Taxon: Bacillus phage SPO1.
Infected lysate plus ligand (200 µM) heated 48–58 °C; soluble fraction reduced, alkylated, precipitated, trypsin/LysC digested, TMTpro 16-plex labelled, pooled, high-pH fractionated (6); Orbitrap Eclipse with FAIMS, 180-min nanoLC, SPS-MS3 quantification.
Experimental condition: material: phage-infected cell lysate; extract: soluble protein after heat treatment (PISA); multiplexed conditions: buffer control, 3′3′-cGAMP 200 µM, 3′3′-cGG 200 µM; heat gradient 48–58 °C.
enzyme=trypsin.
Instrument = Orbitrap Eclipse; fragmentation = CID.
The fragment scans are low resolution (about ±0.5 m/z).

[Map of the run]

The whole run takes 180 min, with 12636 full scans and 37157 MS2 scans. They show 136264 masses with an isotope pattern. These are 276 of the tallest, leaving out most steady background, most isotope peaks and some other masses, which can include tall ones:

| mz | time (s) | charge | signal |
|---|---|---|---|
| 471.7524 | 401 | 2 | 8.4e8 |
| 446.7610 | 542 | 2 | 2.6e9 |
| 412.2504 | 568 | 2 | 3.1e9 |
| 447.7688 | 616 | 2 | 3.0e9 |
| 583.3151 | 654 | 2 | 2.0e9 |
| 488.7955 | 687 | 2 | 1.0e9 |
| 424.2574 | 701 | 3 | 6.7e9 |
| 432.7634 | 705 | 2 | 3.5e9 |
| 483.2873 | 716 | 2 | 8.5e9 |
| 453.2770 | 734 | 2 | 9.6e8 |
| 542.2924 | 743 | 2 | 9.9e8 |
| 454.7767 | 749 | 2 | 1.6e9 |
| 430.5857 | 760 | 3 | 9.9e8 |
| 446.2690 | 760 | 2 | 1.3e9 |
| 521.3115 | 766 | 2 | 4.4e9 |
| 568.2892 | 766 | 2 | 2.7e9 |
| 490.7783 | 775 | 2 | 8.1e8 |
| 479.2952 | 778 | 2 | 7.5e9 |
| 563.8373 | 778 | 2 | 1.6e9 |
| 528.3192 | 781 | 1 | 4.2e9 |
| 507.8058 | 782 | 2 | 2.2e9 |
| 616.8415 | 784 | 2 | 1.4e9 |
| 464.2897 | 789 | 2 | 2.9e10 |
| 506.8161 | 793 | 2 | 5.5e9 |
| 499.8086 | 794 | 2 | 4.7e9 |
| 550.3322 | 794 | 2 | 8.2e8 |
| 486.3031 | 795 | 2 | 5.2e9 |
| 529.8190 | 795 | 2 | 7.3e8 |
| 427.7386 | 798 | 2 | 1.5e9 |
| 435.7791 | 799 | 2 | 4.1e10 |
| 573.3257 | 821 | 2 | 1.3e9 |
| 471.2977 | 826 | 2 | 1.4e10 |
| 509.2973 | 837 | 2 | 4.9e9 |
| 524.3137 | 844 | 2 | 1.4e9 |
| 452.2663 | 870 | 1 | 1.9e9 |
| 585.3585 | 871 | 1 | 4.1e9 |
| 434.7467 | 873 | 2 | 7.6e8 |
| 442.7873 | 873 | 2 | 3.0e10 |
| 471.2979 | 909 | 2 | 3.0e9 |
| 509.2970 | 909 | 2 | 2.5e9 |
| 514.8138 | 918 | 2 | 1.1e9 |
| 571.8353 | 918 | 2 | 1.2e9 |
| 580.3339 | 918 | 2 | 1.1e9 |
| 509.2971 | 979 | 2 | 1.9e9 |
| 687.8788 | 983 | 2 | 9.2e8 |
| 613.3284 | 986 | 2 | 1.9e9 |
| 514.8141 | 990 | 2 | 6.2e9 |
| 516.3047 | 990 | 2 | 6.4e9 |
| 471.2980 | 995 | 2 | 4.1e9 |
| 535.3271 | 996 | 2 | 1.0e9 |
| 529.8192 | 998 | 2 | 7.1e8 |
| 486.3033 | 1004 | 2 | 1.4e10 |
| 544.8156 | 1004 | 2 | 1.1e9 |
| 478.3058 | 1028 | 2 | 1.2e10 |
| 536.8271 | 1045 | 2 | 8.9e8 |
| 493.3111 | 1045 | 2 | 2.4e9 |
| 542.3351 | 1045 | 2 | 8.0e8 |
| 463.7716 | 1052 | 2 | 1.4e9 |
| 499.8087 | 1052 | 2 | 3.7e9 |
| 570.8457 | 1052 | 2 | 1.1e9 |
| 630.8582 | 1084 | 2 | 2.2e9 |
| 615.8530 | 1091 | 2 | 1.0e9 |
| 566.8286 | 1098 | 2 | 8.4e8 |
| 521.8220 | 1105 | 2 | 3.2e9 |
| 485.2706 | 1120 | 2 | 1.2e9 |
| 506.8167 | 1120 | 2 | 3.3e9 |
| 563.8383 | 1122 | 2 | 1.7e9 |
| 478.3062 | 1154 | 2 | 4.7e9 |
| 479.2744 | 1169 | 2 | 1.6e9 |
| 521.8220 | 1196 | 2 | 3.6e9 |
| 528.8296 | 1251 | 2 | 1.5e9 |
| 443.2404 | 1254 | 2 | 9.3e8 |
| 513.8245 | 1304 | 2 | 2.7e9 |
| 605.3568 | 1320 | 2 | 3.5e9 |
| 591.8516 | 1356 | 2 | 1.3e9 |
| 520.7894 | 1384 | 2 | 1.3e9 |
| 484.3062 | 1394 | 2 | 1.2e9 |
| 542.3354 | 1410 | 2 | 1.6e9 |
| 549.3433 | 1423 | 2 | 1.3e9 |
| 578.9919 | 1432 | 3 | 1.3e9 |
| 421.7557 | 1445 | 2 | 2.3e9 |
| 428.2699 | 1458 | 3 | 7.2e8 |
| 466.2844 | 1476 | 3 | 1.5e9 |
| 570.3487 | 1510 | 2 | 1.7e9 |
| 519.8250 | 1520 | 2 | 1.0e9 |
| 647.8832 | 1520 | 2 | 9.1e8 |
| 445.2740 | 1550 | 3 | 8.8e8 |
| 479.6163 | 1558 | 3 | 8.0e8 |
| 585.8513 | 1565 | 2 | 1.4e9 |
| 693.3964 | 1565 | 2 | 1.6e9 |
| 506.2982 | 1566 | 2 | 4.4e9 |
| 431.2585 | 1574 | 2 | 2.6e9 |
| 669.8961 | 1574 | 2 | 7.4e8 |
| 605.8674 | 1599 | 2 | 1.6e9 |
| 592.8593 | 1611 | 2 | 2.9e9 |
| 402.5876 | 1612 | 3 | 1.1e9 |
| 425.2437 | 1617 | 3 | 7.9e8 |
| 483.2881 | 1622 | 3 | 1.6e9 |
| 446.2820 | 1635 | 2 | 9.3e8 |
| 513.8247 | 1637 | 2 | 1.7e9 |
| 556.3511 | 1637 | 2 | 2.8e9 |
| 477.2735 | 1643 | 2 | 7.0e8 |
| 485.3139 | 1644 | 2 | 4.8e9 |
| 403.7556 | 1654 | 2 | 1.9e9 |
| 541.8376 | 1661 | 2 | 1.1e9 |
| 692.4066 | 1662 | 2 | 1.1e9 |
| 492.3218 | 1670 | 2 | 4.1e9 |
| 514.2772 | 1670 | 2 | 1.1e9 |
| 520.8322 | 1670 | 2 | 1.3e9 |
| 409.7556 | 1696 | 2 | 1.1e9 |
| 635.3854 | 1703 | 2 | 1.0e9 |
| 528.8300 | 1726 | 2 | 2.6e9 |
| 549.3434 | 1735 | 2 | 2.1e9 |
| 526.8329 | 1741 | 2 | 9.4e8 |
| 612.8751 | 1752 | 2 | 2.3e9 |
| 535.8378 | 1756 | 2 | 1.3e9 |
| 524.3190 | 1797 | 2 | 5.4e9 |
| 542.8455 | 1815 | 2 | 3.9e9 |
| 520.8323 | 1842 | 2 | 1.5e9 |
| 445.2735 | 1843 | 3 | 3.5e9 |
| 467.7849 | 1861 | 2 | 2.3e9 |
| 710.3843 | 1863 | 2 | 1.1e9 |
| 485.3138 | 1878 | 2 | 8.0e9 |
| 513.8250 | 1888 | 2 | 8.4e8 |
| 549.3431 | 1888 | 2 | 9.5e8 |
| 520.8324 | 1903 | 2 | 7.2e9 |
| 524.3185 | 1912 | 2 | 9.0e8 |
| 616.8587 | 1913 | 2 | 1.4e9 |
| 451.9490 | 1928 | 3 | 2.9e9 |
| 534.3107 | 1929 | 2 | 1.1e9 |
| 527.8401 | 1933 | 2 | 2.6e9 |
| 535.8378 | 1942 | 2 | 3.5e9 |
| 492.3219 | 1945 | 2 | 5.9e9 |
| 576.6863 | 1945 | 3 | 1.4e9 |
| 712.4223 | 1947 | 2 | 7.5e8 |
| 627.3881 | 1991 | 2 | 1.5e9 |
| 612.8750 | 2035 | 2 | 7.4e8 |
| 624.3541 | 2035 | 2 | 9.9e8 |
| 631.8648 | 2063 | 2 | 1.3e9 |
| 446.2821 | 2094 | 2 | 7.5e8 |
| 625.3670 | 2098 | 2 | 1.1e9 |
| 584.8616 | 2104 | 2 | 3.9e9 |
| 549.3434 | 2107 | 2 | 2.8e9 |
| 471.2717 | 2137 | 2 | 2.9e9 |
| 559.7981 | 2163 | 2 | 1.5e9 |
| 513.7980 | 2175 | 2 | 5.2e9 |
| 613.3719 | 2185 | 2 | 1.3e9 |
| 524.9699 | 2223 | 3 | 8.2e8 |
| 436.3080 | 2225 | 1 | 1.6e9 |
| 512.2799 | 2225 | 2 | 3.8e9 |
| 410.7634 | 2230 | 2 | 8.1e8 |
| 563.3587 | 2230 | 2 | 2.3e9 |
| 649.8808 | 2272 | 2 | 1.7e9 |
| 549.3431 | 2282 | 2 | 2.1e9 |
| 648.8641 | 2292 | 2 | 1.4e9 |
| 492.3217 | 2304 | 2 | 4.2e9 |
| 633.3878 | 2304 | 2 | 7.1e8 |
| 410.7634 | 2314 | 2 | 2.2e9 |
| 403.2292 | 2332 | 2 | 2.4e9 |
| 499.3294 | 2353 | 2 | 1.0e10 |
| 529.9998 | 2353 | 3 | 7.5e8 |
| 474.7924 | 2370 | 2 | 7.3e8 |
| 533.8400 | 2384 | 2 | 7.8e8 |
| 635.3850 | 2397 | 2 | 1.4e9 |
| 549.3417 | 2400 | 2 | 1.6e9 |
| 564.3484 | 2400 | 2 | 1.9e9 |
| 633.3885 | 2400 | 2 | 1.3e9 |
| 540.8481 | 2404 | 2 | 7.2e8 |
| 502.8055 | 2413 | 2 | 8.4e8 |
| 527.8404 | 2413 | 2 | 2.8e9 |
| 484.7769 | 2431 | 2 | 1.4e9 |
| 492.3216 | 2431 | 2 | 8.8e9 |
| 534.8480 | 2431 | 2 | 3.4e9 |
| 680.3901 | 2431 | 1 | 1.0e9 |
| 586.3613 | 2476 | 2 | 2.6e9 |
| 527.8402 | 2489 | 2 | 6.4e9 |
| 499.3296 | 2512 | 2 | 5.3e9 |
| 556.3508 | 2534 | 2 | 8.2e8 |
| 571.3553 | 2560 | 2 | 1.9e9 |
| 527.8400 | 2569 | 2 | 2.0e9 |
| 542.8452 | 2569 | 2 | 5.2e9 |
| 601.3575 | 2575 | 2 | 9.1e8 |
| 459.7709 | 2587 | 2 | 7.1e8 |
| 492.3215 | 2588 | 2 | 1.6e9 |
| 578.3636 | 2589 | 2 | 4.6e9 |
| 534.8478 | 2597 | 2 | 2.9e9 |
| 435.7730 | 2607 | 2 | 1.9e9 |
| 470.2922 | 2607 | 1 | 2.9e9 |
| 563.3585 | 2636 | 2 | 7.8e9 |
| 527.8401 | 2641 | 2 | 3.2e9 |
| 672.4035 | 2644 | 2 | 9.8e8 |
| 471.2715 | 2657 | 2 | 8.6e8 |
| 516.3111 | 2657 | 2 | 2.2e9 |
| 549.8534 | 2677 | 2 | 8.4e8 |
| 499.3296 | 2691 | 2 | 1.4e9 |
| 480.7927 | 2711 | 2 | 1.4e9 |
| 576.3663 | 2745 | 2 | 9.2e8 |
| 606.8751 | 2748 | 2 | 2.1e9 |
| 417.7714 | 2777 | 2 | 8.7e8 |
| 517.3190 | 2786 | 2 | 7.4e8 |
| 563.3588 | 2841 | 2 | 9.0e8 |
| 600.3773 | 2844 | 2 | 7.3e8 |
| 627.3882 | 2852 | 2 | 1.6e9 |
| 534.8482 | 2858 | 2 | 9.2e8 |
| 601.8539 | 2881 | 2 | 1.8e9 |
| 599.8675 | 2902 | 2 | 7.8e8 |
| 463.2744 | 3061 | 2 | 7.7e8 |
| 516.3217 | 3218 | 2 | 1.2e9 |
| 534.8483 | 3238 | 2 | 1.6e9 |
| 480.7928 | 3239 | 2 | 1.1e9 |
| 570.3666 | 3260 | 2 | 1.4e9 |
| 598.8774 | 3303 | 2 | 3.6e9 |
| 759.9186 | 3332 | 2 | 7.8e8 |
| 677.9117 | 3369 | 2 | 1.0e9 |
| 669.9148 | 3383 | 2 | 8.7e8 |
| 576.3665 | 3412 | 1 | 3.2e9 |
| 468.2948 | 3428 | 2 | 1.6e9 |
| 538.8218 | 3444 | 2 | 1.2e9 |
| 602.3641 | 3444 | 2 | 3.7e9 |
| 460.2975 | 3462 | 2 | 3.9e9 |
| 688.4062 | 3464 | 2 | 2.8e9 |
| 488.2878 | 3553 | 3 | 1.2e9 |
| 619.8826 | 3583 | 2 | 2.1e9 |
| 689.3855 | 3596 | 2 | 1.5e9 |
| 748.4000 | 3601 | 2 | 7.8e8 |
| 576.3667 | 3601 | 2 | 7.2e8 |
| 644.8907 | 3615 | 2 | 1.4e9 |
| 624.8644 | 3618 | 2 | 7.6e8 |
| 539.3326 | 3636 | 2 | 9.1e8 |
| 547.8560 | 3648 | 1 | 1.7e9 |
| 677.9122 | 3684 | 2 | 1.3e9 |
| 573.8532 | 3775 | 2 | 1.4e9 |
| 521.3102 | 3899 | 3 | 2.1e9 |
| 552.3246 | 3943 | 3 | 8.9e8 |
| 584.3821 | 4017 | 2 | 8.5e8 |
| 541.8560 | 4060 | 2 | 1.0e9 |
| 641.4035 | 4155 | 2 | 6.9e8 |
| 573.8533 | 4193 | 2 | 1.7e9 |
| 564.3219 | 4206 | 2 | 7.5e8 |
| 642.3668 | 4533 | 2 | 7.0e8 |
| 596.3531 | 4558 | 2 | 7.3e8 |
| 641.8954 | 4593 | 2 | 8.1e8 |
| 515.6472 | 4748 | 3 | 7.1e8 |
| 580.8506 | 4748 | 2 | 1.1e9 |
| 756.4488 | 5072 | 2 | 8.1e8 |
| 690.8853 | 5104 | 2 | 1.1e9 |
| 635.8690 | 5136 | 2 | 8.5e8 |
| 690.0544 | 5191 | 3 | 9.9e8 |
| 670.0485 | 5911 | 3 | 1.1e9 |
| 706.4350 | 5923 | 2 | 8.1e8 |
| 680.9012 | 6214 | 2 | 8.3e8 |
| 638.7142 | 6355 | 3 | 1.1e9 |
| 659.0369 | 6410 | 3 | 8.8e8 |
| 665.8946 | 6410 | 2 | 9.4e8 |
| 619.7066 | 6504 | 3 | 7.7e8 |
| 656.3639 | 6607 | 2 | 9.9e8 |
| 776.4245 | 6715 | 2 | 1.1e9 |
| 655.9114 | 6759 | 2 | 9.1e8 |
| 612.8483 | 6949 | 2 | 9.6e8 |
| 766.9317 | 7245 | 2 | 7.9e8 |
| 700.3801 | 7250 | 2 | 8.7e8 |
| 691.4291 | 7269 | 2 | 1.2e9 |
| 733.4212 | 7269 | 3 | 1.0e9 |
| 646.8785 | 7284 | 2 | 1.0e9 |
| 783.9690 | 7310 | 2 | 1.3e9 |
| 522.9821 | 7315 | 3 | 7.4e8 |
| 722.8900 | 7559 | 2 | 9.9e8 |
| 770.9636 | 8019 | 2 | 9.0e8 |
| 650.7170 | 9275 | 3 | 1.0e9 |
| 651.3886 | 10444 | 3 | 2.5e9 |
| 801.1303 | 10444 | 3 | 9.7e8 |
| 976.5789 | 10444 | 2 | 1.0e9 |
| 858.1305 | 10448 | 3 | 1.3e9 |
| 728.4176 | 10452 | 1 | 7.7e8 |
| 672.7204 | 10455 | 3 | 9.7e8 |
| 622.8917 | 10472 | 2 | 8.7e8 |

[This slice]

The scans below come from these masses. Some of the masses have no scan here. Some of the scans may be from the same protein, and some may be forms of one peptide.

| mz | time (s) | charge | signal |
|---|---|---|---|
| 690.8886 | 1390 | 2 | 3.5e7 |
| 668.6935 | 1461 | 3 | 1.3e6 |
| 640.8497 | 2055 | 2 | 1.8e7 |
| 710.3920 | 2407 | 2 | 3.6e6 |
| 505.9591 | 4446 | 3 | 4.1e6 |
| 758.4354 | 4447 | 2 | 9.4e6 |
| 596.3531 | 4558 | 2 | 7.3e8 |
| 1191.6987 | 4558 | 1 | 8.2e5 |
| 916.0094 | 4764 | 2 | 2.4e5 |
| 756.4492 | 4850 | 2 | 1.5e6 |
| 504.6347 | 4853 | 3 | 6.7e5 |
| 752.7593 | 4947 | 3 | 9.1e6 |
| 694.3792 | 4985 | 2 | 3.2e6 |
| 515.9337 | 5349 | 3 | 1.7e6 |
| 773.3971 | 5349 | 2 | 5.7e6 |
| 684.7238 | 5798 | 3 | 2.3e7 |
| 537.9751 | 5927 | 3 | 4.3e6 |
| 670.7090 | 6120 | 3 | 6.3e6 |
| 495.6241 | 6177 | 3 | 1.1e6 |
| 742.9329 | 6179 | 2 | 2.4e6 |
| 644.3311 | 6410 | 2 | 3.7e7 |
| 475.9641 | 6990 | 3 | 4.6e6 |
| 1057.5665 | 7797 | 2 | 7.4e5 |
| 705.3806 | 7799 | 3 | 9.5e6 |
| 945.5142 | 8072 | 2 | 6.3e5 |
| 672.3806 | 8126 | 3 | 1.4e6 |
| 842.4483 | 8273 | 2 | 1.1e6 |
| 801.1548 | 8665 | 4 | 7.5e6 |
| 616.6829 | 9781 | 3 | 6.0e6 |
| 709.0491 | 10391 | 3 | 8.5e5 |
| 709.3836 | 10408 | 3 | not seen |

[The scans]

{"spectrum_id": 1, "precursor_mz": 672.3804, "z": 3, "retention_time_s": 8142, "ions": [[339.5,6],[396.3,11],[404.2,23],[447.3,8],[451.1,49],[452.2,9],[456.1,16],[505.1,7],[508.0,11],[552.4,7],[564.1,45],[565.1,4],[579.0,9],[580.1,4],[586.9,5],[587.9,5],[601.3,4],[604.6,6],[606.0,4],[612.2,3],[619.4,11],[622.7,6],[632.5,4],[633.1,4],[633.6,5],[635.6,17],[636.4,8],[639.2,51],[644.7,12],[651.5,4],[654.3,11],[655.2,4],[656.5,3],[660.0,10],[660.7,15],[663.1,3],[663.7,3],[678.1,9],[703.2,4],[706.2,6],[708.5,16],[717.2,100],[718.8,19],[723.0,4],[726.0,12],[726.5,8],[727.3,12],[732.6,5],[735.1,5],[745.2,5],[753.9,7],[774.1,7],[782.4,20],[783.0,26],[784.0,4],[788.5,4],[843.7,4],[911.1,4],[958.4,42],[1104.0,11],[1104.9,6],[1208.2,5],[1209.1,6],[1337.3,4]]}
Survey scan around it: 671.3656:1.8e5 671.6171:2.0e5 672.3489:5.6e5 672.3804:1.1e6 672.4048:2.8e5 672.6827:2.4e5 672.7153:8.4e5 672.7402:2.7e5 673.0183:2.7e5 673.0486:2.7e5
Proposed peptide: (+304.21)-LLEGASDNPSYLK(+304.21) - likely, 80%
Fragment ions:
- 451.1: y1
- 564.1: y2
- 727.3: y3
- 456.1: y5 2+
- 678.1: y10 2+
- 660.0: b3
- 717.2: b4
- 601.3: b9 2+
- 644.7: b10 2+
- 726.0: b11 2+
- 783.0: b12 2+
- 635.6: b10-H2O 2+
- 452.2: y1 isotope
- 565.1: y2 isotope

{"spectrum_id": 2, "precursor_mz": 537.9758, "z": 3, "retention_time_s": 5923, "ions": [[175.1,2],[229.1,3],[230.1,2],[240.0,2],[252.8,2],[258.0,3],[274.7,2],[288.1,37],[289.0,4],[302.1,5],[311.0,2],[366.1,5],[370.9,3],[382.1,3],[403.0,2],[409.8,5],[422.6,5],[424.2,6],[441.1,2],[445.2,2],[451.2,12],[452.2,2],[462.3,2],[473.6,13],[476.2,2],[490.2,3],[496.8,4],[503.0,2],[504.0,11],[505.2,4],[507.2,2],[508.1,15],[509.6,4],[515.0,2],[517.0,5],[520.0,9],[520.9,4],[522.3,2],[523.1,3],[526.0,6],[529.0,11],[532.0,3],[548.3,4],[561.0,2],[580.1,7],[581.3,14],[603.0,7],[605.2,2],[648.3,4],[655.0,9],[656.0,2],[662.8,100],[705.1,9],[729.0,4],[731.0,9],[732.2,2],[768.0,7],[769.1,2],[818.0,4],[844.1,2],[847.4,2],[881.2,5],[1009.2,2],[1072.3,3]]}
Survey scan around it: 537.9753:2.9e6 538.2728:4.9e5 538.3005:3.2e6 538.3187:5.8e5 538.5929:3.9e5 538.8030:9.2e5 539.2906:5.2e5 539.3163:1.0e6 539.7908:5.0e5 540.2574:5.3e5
Proposed peptide: (+304.21)-QAVQILDHDIR - confident, 99%
Fragment ions:
- 288.1: y2
- 655.0: y5
- 768.0: y6
- 881.2: y7
- 441.1: y7 2+
- 1009.2: y8
- 504.0: b2
- 603.0: b3
- 731.0: b4
- 422.6: b5 2+
- 1072.3: b7
- 605.2: b8 2+
- 662.8: b9 2+
- 581.3: y10-H2O 2+ or y10-NH3 2+
- 656.0: y5 isotope
- 732.2: b4 isotope
- 769.1: y6 isotope

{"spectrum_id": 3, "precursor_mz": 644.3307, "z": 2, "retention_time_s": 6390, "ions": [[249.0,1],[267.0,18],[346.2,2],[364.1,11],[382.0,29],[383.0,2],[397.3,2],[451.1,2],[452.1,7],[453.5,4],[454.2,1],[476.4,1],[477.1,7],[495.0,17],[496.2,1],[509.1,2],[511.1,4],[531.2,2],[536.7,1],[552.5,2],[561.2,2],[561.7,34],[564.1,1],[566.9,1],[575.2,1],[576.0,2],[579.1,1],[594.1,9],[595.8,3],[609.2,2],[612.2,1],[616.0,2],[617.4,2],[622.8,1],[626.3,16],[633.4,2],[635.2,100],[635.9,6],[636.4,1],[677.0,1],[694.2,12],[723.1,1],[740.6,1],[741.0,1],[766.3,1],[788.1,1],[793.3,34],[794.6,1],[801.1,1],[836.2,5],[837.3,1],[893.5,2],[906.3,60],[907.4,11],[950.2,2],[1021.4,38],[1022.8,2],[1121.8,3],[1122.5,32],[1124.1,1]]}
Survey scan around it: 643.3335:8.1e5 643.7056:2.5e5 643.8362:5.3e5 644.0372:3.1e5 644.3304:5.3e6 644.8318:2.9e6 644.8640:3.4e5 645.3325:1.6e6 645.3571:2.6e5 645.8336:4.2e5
Proposed peptide: (+304.21)-FGGQVLDTM(+15.99) - confident, 99%
Fragment ions:
- 267.0: y2
- 382.0: y3
- 495.0: y4
- 594.1: y5
- 836.2: y8
- 452.1: b1
- 694.2: b4
- 793.3: b5
- 906.3: b6
- 1021.4: b7
- 1122.5: b8
- 364.1: y3-H2O
- 477.1: y4-H2O
- 576.0: y5-H2O
- 635.2: parent-H2O 2+
- 383.0: y3 isotope
- 496.2: y4 isotope
- 837.3: y8 isotope
- 907.4: b6 isotope

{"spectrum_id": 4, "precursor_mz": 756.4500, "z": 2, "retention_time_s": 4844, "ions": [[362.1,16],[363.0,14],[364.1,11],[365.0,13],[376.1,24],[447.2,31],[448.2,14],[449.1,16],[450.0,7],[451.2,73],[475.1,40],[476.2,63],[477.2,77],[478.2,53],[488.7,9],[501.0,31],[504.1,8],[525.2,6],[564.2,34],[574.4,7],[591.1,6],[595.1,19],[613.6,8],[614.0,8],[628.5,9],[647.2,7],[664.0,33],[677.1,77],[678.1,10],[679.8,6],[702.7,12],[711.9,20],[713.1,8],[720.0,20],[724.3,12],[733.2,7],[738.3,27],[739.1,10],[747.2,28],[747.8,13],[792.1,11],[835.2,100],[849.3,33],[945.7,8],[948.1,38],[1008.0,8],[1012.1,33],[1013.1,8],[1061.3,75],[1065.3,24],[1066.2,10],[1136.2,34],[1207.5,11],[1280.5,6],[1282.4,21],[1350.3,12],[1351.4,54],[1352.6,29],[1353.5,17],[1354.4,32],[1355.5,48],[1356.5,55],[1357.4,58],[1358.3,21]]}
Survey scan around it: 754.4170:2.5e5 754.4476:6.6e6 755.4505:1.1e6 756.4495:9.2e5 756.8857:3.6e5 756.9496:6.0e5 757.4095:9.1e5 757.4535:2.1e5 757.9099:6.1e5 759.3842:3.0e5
Proposed peptide: (+304.21)-AAGSEDIIK(+304.21) - confident, 99%
Fragment ions:
- 451.2: y1
- 564.2: y2
- 677.1: y3
- 792.1: y4
- 1065.3: y7
- 1136.2: y8
- 376.1: b1
- 447.2: b2
- 504.1: b3
- 591.1: b4
- 720.0: b5
- 835.2: b6
- 948.1: b7
- 1061.3: b8
- 476.2: a3
- 747.2: parent-H2O 2+
- 678.1: y3 isotope
- 1066.2: y7 isotope

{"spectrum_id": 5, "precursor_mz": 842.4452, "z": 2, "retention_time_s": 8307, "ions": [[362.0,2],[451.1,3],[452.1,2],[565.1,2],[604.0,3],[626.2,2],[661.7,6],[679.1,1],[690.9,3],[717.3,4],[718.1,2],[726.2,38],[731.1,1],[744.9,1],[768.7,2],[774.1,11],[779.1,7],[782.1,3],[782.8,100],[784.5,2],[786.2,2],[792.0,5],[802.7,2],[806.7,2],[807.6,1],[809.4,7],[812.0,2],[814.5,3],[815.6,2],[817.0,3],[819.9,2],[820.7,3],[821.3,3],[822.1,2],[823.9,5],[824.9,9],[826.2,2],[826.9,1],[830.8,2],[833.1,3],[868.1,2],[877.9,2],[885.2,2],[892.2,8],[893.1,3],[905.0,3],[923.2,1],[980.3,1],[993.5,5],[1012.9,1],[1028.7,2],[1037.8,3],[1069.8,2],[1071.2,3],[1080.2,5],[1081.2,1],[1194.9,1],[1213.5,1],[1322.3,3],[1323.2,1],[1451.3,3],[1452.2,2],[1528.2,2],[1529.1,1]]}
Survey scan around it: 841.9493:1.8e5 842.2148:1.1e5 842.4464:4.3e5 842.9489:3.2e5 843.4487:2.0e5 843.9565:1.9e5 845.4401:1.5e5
Proposed peptide: (+304.21)-FNNVLTSNGAEIT - confident, 99%
Fragment ions:
- 362.0: y3
- 604.0: y6
- 690.9: y7
- 792.0: y8
- 905.0: y9
- 779.1: b4
- 892.2: b5
- 993.5: b6
- 1080.2: b7
- 1322.3: b10
- 1451.3: b11
- 774.1: y8-H2O
- 833.1: parent-H2O 2+
- 893.1: b5 isotope
- 1081.2: b7 isotope
- 1323.2: b10 isotope
- 1452.2: b11 isotope

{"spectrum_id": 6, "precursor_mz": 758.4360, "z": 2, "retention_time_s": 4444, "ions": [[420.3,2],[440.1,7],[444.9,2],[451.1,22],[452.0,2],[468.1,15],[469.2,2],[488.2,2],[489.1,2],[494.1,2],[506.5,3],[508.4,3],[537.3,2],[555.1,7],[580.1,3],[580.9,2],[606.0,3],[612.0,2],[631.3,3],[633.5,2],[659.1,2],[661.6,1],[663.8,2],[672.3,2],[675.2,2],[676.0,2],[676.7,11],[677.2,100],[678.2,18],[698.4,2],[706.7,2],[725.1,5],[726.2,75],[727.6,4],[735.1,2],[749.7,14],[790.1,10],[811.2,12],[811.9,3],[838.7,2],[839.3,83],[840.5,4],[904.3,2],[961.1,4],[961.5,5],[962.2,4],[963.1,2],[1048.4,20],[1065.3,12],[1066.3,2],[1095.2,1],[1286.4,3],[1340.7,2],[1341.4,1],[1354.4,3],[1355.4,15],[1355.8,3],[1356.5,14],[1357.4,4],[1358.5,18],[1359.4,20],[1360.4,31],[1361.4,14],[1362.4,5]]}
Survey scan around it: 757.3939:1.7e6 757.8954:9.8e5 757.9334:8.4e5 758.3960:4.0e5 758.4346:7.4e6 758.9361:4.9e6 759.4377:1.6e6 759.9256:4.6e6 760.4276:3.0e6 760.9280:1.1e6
Proposed peptide: (+304.21)-YSGNIPEK(+304.21) - confident, 99%
Fragment ions:
- 451.1: y1
- 580.1: y2
- 677.2: y3
- 904.3: y5
- 961.5: y6
- 1048.4: y7
- 468.1: b1
- 555.1: b2
- 726.2: b4
- 839.3: b5
- 1065.3: b7
- 537.3: b2-H2O
- 440.1: a1
- 452.0: y1 isotope
- 469.2: b1 isotope
- 678.2: y3 isotope
- 840.5: b5 isotope
- 1066.3: b7 isotope

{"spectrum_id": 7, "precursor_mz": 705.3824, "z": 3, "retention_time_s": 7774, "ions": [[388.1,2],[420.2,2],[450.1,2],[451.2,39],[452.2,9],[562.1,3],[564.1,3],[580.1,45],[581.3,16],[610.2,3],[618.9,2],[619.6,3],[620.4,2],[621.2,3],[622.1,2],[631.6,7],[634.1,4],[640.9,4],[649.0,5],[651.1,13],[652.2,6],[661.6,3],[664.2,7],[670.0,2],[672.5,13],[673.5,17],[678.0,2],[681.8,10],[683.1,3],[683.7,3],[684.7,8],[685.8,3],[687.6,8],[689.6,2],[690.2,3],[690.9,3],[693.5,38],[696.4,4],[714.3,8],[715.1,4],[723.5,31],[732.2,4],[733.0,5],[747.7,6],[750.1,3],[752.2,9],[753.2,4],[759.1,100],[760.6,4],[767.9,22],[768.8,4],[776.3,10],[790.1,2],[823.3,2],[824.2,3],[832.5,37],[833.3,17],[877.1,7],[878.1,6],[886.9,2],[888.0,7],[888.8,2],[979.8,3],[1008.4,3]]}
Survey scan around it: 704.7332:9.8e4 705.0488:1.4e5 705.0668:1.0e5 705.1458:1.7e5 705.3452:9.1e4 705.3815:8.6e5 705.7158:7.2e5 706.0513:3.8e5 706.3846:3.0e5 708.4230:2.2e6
Proposed peptide: (+304.21)-YVFYPADTTTAEK(+304.21) - confident, 99%
Fragment ions:
- 451.2: y1
- 580.1: y2
- 651.1: y3
- 752.2: y4
- 714.3: b3
- 877.1: b4
- 681.8: b9 2+
- 767.9: b11 2+
- 832.5: b12 2+
- 672.5: b9-H2O 2+
- 723.5: b10-H2O 2+
- 452.2: y1 isotope
- 581.3: y2 isotope
- 652.2: y3 isotope
- 715.1: b3 isotope
- 753.2: y4 isotope

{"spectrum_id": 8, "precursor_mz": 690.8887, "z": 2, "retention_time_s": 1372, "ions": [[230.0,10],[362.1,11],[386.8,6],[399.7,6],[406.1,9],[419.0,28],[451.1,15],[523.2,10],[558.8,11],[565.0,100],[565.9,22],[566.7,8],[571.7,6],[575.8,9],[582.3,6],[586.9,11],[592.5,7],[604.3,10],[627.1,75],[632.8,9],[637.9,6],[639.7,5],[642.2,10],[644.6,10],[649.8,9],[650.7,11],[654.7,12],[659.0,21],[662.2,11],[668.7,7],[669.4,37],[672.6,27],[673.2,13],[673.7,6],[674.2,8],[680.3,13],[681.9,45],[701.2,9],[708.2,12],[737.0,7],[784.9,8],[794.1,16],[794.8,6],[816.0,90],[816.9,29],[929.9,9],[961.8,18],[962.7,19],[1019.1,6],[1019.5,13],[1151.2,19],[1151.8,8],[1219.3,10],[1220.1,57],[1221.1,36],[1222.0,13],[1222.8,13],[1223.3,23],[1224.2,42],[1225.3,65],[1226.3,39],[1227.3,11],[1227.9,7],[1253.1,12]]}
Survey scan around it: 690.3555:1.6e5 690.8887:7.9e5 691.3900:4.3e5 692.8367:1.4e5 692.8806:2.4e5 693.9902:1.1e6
Proposed peptide: (+304.21)-GGPAGGDGGK(+304.21) - confident, 99%
Fragment ions:
- 451.1: y1
- 565.0: y3
- 680.3: y4
- 737.0: y5
- 794.1: y6
- 1019.5: y9
- 362.1: b1
- 419.0: b2
- 586.9: b4
- 701.2: b6
- 816.0: b7
- 662.2: y4-H2O
- 673.2: a6
- 681.9: parent-H2O 2+
- 565.9: y3 isotope
- 816.9: b7 isotope

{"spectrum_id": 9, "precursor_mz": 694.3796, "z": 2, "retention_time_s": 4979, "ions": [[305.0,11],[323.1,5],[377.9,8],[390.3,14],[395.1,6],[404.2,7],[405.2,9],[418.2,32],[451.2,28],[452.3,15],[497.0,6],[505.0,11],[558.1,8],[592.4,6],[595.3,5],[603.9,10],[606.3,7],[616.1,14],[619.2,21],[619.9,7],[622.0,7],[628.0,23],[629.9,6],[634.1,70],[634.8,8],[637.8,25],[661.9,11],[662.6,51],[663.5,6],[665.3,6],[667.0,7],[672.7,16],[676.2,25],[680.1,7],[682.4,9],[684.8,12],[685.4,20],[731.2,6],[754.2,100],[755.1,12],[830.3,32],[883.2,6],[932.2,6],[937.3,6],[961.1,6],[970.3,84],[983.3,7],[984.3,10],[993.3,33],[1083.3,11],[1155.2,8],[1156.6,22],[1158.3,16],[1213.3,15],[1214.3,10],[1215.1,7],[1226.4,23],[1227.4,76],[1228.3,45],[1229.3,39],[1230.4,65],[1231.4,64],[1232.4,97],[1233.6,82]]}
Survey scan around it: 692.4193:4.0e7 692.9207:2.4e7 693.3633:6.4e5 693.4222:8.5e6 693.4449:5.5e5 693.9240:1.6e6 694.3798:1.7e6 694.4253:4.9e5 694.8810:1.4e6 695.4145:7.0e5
Proposed peptide: (+304.21)-LSEPVYYGR - confident, 99%
Fragment ions:
- 395.1: y3
- 558.1: y4
- 754.2: y6
- 883.2: y7
- 970.3: y8
- 418.2: b1
- 505.0: b2
- 634.1: b3
- 731.2: b4
- 830.3: b5
- 993.3: b6
- 1156.6: b7
- 1213.3: b8
- 616.1: b3-H2O
- 390.3: a1
- 606.3: a3
- 377.9: y3-NH3 or y6 2+
- 685.4: parent-H2O 2+
- 755.1: y6 isotope
- 1214.3: b8 isotope

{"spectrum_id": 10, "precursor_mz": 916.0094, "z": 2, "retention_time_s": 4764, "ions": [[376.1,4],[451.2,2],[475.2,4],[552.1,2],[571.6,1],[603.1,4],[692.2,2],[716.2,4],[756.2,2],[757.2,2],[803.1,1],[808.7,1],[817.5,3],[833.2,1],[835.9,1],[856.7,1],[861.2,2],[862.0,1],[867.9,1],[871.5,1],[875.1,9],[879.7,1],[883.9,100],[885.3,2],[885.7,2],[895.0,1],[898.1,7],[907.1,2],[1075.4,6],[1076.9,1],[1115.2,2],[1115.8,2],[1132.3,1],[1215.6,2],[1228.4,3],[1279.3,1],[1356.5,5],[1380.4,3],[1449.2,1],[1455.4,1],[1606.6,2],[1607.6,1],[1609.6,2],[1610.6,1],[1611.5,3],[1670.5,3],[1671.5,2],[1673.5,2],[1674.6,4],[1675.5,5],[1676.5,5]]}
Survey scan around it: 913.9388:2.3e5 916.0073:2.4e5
Proposed peptide: (+304.21)-AVQLTEEGM(+15.99)TK(+304.21) - confident, 99%
Fragment ions:
- 451.2: y1
- 552.1: y2
- 756.2: y4
- 885.3: y5
- 1228.4: y8
- 1356.5: y9
- 376.1: b1
- 475.2: b2
- 603.1: b3
- 716.2: b4
- 817.5: b5
- 1075.4: b7
- 1380.4: b10

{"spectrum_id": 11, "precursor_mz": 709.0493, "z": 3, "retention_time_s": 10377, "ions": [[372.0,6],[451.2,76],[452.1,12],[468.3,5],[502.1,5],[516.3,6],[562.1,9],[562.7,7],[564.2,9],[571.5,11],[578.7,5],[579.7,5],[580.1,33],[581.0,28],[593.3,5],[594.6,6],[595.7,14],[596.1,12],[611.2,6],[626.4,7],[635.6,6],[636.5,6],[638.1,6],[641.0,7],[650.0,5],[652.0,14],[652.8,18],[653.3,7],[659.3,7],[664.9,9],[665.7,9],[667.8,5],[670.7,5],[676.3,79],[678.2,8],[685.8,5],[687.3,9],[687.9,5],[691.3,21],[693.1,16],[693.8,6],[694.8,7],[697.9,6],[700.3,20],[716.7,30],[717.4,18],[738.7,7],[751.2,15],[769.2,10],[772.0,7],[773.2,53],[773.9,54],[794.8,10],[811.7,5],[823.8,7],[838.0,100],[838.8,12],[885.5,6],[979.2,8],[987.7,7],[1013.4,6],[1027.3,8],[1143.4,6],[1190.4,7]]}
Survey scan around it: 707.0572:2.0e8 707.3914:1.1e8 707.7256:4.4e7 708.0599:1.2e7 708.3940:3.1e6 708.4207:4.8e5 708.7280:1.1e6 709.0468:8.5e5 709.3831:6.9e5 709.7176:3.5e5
Proposed peptide: (+304.21)-M(+15.99)GIEFEYLELEK(+304.21) - confident, 99%
Fragment ions:
- 451.2: y1
- 580.1: y2
- 693.1: y3
- 687.9: y8 2+
- 751.2: b4
- 1027.3: b6
- 1190.4: b7
- 595.7: b7 2+
- 652.8: b8 2+
- 716.7: b9 2+
- 773.2: b10 2+
- 838.0: b11 2+
- 562.1: y2-H2O
- 676.3: y3-NH3

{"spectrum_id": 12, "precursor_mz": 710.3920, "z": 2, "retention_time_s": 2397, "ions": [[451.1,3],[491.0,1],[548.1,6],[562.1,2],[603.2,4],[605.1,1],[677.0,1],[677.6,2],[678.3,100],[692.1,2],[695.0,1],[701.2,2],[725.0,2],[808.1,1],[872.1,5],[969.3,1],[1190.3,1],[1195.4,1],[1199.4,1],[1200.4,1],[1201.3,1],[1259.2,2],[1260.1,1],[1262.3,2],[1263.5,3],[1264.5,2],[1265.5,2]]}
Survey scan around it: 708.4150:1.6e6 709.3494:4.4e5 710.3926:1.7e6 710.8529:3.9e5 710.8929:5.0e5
Proposed peptide: (+304.21)-GEAYM(+15.99)PK(+304.21) - confident, 99%
Fragment ions:
- 451.1: y1
- 548.1: y2
- 725.0: b4
- 872.1: b5
- 678.3: y3-NH3
- 701.2: parent-H2O 2+

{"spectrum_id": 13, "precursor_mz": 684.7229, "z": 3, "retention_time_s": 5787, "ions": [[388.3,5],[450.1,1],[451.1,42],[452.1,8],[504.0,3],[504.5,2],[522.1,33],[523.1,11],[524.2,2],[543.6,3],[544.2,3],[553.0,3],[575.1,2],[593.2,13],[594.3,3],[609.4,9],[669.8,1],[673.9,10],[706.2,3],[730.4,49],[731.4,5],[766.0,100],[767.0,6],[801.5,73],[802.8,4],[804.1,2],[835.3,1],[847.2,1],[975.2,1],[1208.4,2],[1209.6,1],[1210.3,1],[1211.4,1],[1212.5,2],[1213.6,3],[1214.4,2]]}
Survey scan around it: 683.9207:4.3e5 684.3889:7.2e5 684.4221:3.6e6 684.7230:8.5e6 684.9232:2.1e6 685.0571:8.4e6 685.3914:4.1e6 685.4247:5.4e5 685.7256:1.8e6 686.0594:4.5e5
Proposed peptide: (+304.21)-GGAQGQATEIEIAAK(+304.21) - probable, 90%
Fragment ions:
- 451.1: y1
- 522.1: y2
- 593.2: y3
- 706.2: y4
- 553.0: b9 2+
- 609.4: b10 2+
- 673.9: b11 2+
- 730.4: b12 2+
- 766.0: b13 2+
- 801.5: b14 2+
- 543.6: b9-H2O 2+
- 452.1: y1 isotope
- 523.1: y2 isotope
- 594.3: y3 isotope

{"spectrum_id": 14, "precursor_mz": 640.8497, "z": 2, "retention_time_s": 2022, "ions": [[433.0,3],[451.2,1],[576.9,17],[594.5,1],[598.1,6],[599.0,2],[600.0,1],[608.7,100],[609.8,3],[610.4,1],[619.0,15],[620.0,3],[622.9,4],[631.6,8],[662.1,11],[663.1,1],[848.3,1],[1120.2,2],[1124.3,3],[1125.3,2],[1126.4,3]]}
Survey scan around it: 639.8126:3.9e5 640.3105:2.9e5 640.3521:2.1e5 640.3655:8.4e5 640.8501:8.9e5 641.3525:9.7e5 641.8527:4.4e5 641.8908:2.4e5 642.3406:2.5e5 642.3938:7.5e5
Proposed peptide: none found

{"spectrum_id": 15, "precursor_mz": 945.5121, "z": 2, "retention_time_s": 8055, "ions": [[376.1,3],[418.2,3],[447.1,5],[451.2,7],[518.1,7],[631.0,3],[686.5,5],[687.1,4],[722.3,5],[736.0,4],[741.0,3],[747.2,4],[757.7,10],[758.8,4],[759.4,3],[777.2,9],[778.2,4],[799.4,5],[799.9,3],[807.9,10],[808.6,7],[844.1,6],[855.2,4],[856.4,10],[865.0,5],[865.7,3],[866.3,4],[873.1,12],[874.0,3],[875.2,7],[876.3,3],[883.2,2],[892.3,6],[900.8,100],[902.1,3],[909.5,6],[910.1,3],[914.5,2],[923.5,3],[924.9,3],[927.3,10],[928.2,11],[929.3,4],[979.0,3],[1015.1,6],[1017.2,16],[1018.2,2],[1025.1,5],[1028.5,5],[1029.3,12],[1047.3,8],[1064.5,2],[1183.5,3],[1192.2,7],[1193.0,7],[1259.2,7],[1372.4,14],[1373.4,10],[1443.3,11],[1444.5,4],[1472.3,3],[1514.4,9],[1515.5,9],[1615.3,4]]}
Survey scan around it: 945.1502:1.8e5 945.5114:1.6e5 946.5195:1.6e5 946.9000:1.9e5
Proposed peptide: (+304.21)-LSELQAANQIAATNAA - confident, 99%
Fragment ions:
- 447.1: y5
- 518.1: y6
- 631.0: y7
- 873.1: y9
- 1015.1: y11
- 1472.3: y15
- 747.2: b4
- 875.2: b5
- 1017.2: b7
- 1259.2: b9
- 1372.4: b10
- 1443.3: b11
- 1514.4: b12
- 741.0: y8-H2O
- 928.2: b6-H2O
- 874.0: y9 isotope
- 876.3: b5 isotope
- 1018.2: b7 isotope
- 1373.4: b10 isotope
- 1444.5: b11 isotope
- 1515.5: b12 isotope

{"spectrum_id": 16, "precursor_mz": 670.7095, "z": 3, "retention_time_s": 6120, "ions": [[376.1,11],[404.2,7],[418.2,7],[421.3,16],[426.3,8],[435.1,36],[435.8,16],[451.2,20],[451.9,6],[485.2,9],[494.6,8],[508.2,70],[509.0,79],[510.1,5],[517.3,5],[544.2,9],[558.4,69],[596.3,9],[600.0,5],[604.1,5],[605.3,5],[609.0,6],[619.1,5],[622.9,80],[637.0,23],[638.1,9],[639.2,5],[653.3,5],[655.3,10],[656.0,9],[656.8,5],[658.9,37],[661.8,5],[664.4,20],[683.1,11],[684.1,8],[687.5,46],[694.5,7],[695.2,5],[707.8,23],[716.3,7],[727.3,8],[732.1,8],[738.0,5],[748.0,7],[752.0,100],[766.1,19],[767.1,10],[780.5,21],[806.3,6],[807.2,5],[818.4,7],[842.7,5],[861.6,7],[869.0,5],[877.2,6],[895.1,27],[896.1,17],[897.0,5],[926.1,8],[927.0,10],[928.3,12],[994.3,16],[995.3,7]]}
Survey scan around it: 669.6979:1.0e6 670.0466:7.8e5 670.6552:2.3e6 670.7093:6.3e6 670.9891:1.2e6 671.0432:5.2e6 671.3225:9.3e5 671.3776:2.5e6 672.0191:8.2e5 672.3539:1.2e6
Proposed peptide: (+304.21)-IIGGSHFVEEEGK(+304.21) - confident, 99%
Fragment ions:
- 451.2: y1
- 508.2: y2
- 637.0: y3
- 766.1: y4
- 895.1: y5
- 994.3: y6
- 683.1: y9 2+
- 418.2: b1
- 732.1: b5
- 435.1: b6 2+
- 509.0: b7 2+
- 558.4: b8 2+
- 622.9: b9 2+
- 687.5: b10 2+
- 752.0: b11 2+
- 780.5: b12 2+
- 619.1: y3-H2O
- 877.2: y5-H2O
- 638.1: y3 isotope
- 767.1: y4 isotope
- 896.1: y5 isotope
- 995.3: y6 isotope

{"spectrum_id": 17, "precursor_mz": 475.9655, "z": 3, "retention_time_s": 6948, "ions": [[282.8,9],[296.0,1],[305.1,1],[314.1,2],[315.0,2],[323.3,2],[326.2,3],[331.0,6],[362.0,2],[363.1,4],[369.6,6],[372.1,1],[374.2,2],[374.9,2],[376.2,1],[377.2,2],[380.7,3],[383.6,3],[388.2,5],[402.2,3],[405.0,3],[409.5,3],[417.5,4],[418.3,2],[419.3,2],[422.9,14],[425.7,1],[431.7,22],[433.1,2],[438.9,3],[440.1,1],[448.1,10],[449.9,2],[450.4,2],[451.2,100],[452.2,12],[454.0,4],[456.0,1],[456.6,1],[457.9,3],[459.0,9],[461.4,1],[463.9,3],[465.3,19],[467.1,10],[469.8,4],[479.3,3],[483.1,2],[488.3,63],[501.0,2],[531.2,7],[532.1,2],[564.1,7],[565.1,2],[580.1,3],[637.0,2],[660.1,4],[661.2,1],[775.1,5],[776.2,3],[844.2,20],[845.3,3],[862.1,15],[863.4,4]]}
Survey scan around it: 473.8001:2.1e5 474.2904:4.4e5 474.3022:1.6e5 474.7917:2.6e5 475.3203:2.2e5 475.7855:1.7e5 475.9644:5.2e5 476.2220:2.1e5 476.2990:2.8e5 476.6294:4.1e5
Proposed peptide: (+304.21)-LIEDSIK(+304.21) - probable, 95%
Fragment ions:
- 451.2: y1
- 564.1: y2
- 282.8: y2 2+
- 383.6: y4 2+
- 448.1: y5 2+
- 531.2: b2
- 660.1: b3
- 775.1: b4
- 862.1: b5
- 431.7: b5 2+
- 488.3: b6 2+
- 844.2: b5-H2O
- 452.2: y1 isotope
- 532.1: b2 isotope
- 565.1: y2 isotope
- 661.2: b3 isotope
- 776.2: b4 isotope
- 845.3: b5-H2O isotope

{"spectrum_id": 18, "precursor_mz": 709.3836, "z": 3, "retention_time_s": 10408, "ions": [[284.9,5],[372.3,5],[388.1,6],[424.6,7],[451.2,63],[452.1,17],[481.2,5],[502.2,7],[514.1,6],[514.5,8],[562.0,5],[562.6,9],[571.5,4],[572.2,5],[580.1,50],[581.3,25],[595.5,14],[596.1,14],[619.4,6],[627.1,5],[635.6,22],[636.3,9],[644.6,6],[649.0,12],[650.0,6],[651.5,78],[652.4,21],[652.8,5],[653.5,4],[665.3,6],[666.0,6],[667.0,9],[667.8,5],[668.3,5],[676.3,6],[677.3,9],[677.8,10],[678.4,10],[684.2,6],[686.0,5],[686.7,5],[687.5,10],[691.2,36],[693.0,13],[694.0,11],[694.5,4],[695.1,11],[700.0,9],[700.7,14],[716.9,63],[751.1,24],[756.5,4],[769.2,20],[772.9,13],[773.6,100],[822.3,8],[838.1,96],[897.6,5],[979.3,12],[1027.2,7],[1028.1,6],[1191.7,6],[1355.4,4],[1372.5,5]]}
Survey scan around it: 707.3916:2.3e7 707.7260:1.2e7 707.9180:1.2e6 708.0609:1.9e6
Proposed peptide: (+304.21)-M(+15.99)GIEFEYLELEK(+304.21) picked at isotope +1 - confident, 99%
Fragment ions:
- 451.2: y1
- 580.1: y2
- 693.0: y3
- 822.3: y4
- 687.5: y8 2+
- 751.1: b4
- 1027.2: b6
- 514.1: b6 2+
- 595.5: b7 2+
- 716.9: b9 2+
- 773.6: b10 2+
- 838.1: b11 2+
- 676.3: y3-NH3
- 481.2: a2
- 581.3: y2 isotope

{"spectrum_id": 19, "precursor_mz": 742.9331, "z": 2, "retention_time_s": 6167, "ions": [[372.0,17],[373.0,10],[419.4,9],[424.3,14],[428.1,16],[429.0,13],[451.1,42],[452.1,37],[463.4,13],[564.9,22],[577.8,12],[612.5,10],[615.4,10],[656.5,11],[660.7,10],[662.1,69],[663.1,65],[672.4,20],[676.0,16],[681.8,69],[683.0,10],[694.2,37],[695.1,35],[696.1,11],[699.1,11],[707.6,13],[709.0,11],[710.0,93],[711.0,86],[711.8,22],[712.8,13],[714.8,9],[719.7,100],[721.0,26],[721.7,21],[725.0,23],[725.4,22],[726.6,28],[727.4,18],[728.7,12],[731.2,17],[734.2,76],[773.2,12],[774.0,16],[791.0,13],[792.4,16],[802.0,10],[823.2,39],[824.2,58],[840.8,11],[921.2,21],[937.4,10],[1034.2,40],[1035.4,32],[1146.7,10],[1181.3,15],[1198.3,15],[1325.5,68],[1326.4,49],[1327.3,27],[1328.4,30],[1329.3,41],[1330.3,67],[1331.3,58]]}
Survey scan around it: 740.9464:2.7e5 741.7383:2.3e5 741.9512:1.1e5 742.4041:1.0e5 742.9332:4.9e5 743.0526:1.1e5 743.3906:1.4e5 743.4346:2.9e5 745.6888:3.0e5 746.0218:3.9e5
Proposed peptide: (+304.21)-FLEEPNK(+304.21) - probable, 90%
Fragment ions:
- 451.1: y1
- 662.1: y3
- 694.2: b3
- 823.2: b4
- 773.2: y4-H2O

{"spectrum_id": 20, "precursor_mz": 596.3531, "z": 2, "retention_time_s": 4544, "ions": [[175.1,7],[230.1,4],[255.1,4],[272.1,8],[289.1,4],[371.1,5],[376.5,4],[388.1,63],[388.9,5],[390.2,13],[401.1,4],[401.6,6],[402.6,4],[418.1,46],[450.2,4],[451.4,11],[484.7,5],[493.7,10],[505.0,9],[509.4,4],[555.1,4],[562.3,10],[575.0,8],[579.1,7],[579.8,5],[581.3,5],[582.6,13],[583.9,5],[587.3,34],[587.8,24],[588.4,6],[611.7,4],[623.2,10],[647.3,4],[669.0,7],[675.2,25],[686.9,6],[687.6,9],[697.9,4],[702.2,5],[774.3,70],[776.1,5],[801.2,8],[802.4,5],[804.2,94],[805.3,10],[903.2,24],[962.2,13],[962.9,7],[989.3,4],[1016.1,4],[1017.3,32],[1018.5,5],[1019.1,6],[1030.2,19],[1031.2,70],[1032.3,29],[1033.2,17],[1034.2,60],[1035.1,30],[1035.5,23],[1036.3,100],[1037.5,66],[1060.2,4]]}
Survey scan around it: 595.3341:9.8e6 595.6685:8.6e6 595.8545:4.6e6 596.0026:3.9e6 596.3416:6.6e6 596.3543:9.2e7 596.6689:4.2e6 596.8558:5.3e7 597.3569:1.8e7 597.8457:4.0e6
Proposed peptide: (+304.21)-LSGIEVNR - confident, 99%
Fragment ions:
- 175.1: y1
- 289.1: y2
- 388.1: y3
- 774.3: y7
- 418.1: b1
- 505.0: b2
- 562.3: b3
- 675.2: b4
- 804.2: b5
- 903.2: b6
- 1017.3: b7
- 371.1: y3-NH3
- 390.2: a1
- 647.3: a4
- 587.3: parent-H2O 2+
- 805.3: b5 isotope
- 1018.5: b7 isotope

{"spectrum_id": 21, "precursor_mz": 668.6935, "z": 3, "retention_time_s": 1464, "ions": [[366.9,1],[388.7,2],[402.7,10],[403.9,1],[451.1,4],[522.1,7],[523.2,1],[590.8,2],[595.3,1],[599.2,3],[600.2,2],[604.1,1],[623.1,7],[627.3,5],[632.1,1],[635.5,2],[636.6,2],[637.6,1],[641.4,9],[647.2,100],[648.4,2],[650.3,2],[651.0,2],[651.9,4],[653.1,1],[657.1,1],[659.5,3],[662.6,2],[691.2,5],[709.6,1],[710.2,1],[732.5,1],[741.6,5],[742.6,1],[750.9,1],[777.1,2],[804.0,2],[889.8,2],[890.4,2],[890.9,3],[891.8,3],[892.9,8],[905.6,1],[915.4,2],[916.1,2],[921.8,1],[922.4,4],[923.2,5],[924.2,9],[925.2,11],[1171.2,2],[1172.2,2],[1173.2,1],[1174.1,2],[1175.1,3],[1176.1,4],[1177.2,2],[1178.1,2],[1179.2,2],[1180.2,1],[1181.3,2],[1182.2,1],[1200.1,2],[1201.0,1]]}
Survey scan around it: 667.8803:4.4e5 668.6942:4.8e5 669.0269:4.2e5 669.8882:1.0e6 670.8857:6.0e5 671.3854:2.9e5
Proposed peptide: (+304.21)-VREDGSSAM(+15.99)QTAK(+304.21) - probable, 90%
Fragment ions:
- 451.1: y1
- 522.1: y2
- 623.1: y3
- 402.7: b4 2+
- 627.3: b9 2+
- 691.2: b10 2+
- 741.6: b11 2+
- 523.2: y2 isotope

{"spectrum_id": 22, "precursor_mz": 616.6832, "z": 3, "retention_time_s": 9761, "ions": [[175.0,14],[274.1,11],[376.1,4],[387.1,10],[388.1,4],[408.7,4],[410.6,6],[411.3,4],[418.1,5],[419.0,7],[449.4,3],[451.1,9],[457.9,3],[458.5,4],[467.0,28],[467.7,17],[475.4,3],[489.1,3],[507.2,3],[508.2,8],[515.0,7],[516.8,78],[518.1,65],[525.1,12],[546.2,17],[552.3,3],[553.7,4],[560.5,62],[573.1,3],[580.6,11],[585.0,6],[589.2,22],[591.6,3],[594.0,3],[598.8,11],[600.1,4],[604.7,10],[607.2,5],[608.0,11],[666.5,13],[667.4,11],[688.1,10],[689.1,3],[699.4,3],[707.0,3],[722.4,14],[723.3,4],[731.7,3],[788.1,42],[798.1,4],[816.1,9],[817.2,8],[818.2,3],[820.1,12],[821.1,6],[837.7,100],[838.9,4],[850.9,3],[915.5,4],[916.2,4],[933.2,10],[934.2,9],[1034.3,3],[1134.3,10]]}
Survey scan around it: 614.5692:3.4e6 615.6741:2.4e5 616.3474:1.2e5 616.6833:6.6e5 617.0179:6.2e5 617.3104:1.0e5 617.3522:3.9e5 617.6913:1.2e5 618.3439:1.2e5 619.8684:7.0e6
Proposed peptide: (+304.21)-ESEGLIVQATELVR - confident, 99%
Fragment ions:
- 175.0: y1
- 274.1: y2
- 387.1: y3
- 688.1: y6
- 816.1: y7
- 408.7: y7 2+
- 933.2: b6
- 516.8: b7 2+
- 580.6: b8 2+
- 788.1: b12 2+
- 837.7: b13 2+
- 722.4: b11-H2O 2+
- 689.1: y6 isotope

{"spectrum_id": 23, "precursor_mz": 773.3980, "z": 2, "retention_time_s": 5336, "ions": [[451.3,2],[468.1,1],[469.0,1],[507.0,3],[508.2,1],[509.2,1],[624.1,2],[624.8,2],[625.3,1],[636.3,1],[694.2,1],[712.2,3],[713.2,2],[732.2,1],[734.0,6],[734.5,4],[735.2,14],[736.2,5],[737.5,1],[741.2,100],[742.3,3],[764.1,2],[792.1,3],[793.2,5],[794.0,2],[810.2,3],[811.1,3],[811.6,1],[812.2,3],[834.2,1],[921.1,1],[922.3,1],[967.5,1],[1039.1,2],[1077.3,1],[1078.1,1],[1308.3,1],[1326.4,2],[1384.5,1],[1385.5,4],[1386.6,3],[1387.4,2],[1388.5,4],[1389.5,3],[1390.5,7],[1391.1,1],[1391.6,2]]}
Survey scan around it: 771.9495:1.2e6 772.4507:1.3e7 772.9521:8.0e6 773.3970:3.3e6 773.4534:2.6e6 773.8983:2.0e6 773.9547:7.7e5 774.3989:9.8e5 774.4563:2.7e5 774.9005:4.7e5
Proposed peptide: (+304.21)-SDEAIM(+15.99)ASFVR - probable, 90%
Fragment ions: nothing assigned

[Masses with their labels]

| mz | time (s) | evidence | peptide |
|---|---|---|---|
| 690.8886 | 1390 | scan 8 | (+304.21)-GGPAGGDGGK(+304.21) |
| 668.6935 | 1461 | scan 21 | (+304.21)-VREDGSSAM(+15.99)QTAK(+304.21) |
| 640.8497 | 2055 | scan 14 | unassigned |
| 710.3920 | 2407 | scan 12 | (+304.21)-GEAYM(+15.99)PK(+304.21) |
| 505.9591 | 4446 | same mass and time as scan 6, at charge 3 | (+304.21)-YSGNIPEK(+304.21) |
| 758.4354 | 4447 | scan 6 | (+304.21)-YSGNIPEK(+304.21) |
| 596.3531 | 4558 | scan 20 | (+304.21)-LSGIEVNR |
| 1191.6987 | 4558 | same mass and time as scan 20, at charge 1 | (+304.21)-LSGIEVNR |
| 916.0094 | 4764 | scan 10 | (+304.21)-AVQLTEEGM(+15.99)TK(+304.21) |
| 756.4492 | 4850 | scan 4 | (+304.21)-AAGSEDIIK(+304.21) |
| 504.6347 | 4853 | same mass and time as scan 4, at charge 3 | (+304.21)-AAGSEDIIK(+304.21) |
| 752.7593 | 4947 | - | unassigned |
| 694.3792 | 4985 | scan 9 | (+304.21)-LSEPVYYGR |
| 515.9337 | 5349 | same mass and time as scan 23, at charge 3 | (+304.21)-SDEAIM(+15.99)ASFVR |
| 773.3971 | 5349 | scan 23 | (+304.21)-SDEAIM(+15.99)ASFVR |
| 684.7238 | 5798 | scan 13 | (+304.21)-GGAQGQATEIEIAAK(+304.21) |
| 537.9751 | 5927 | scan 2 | (+304.21)-QAVQILDHDIR |
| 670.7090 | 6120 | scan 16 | (+304.21)-IIGGSHFVEEEGK(+304.21) |
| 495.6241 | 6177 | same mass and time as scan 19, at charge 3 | (+304.21)-FLEEPNK(+304.21) |
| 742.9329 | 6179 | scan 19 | (+304.21)-FLEEPNK(+304.21) |
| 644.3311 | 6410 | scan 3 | (+304.21)-FGGQVLDTM(+15.99) |
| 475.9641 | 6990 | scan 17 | (+304.21)-LIEDSIK(+304.21) |
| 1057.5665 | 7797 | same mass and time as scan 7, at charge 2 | (+304.21)-YVFYPADTTTAEK(+304.21) |
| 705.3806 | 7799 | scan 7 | (+304.21)-YVFYPADTTTAEK(+304.21) |
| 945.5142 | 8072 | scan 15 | (+304.21)-LSELQAANQIAATNAA |
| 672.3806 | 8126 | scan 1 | (+304.21)-LLEGASDNPSYLK(+304.21) (uncertain) |
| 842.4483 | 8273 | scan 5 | (+304.21)-FNNVLTSNGAEIT |
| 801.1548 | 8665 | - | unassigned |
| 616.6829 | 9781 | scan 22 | (+304.21)-ESEGLIVQATELVR |
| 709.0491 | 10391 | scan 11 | (+304.21)-M(+15.99)GIEFEYLELEK(+304.21) |
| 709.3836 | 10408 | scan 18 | (+304.21)-M(+15.99)GIEFEYLELEK(+304.21) picked at isotope +1 |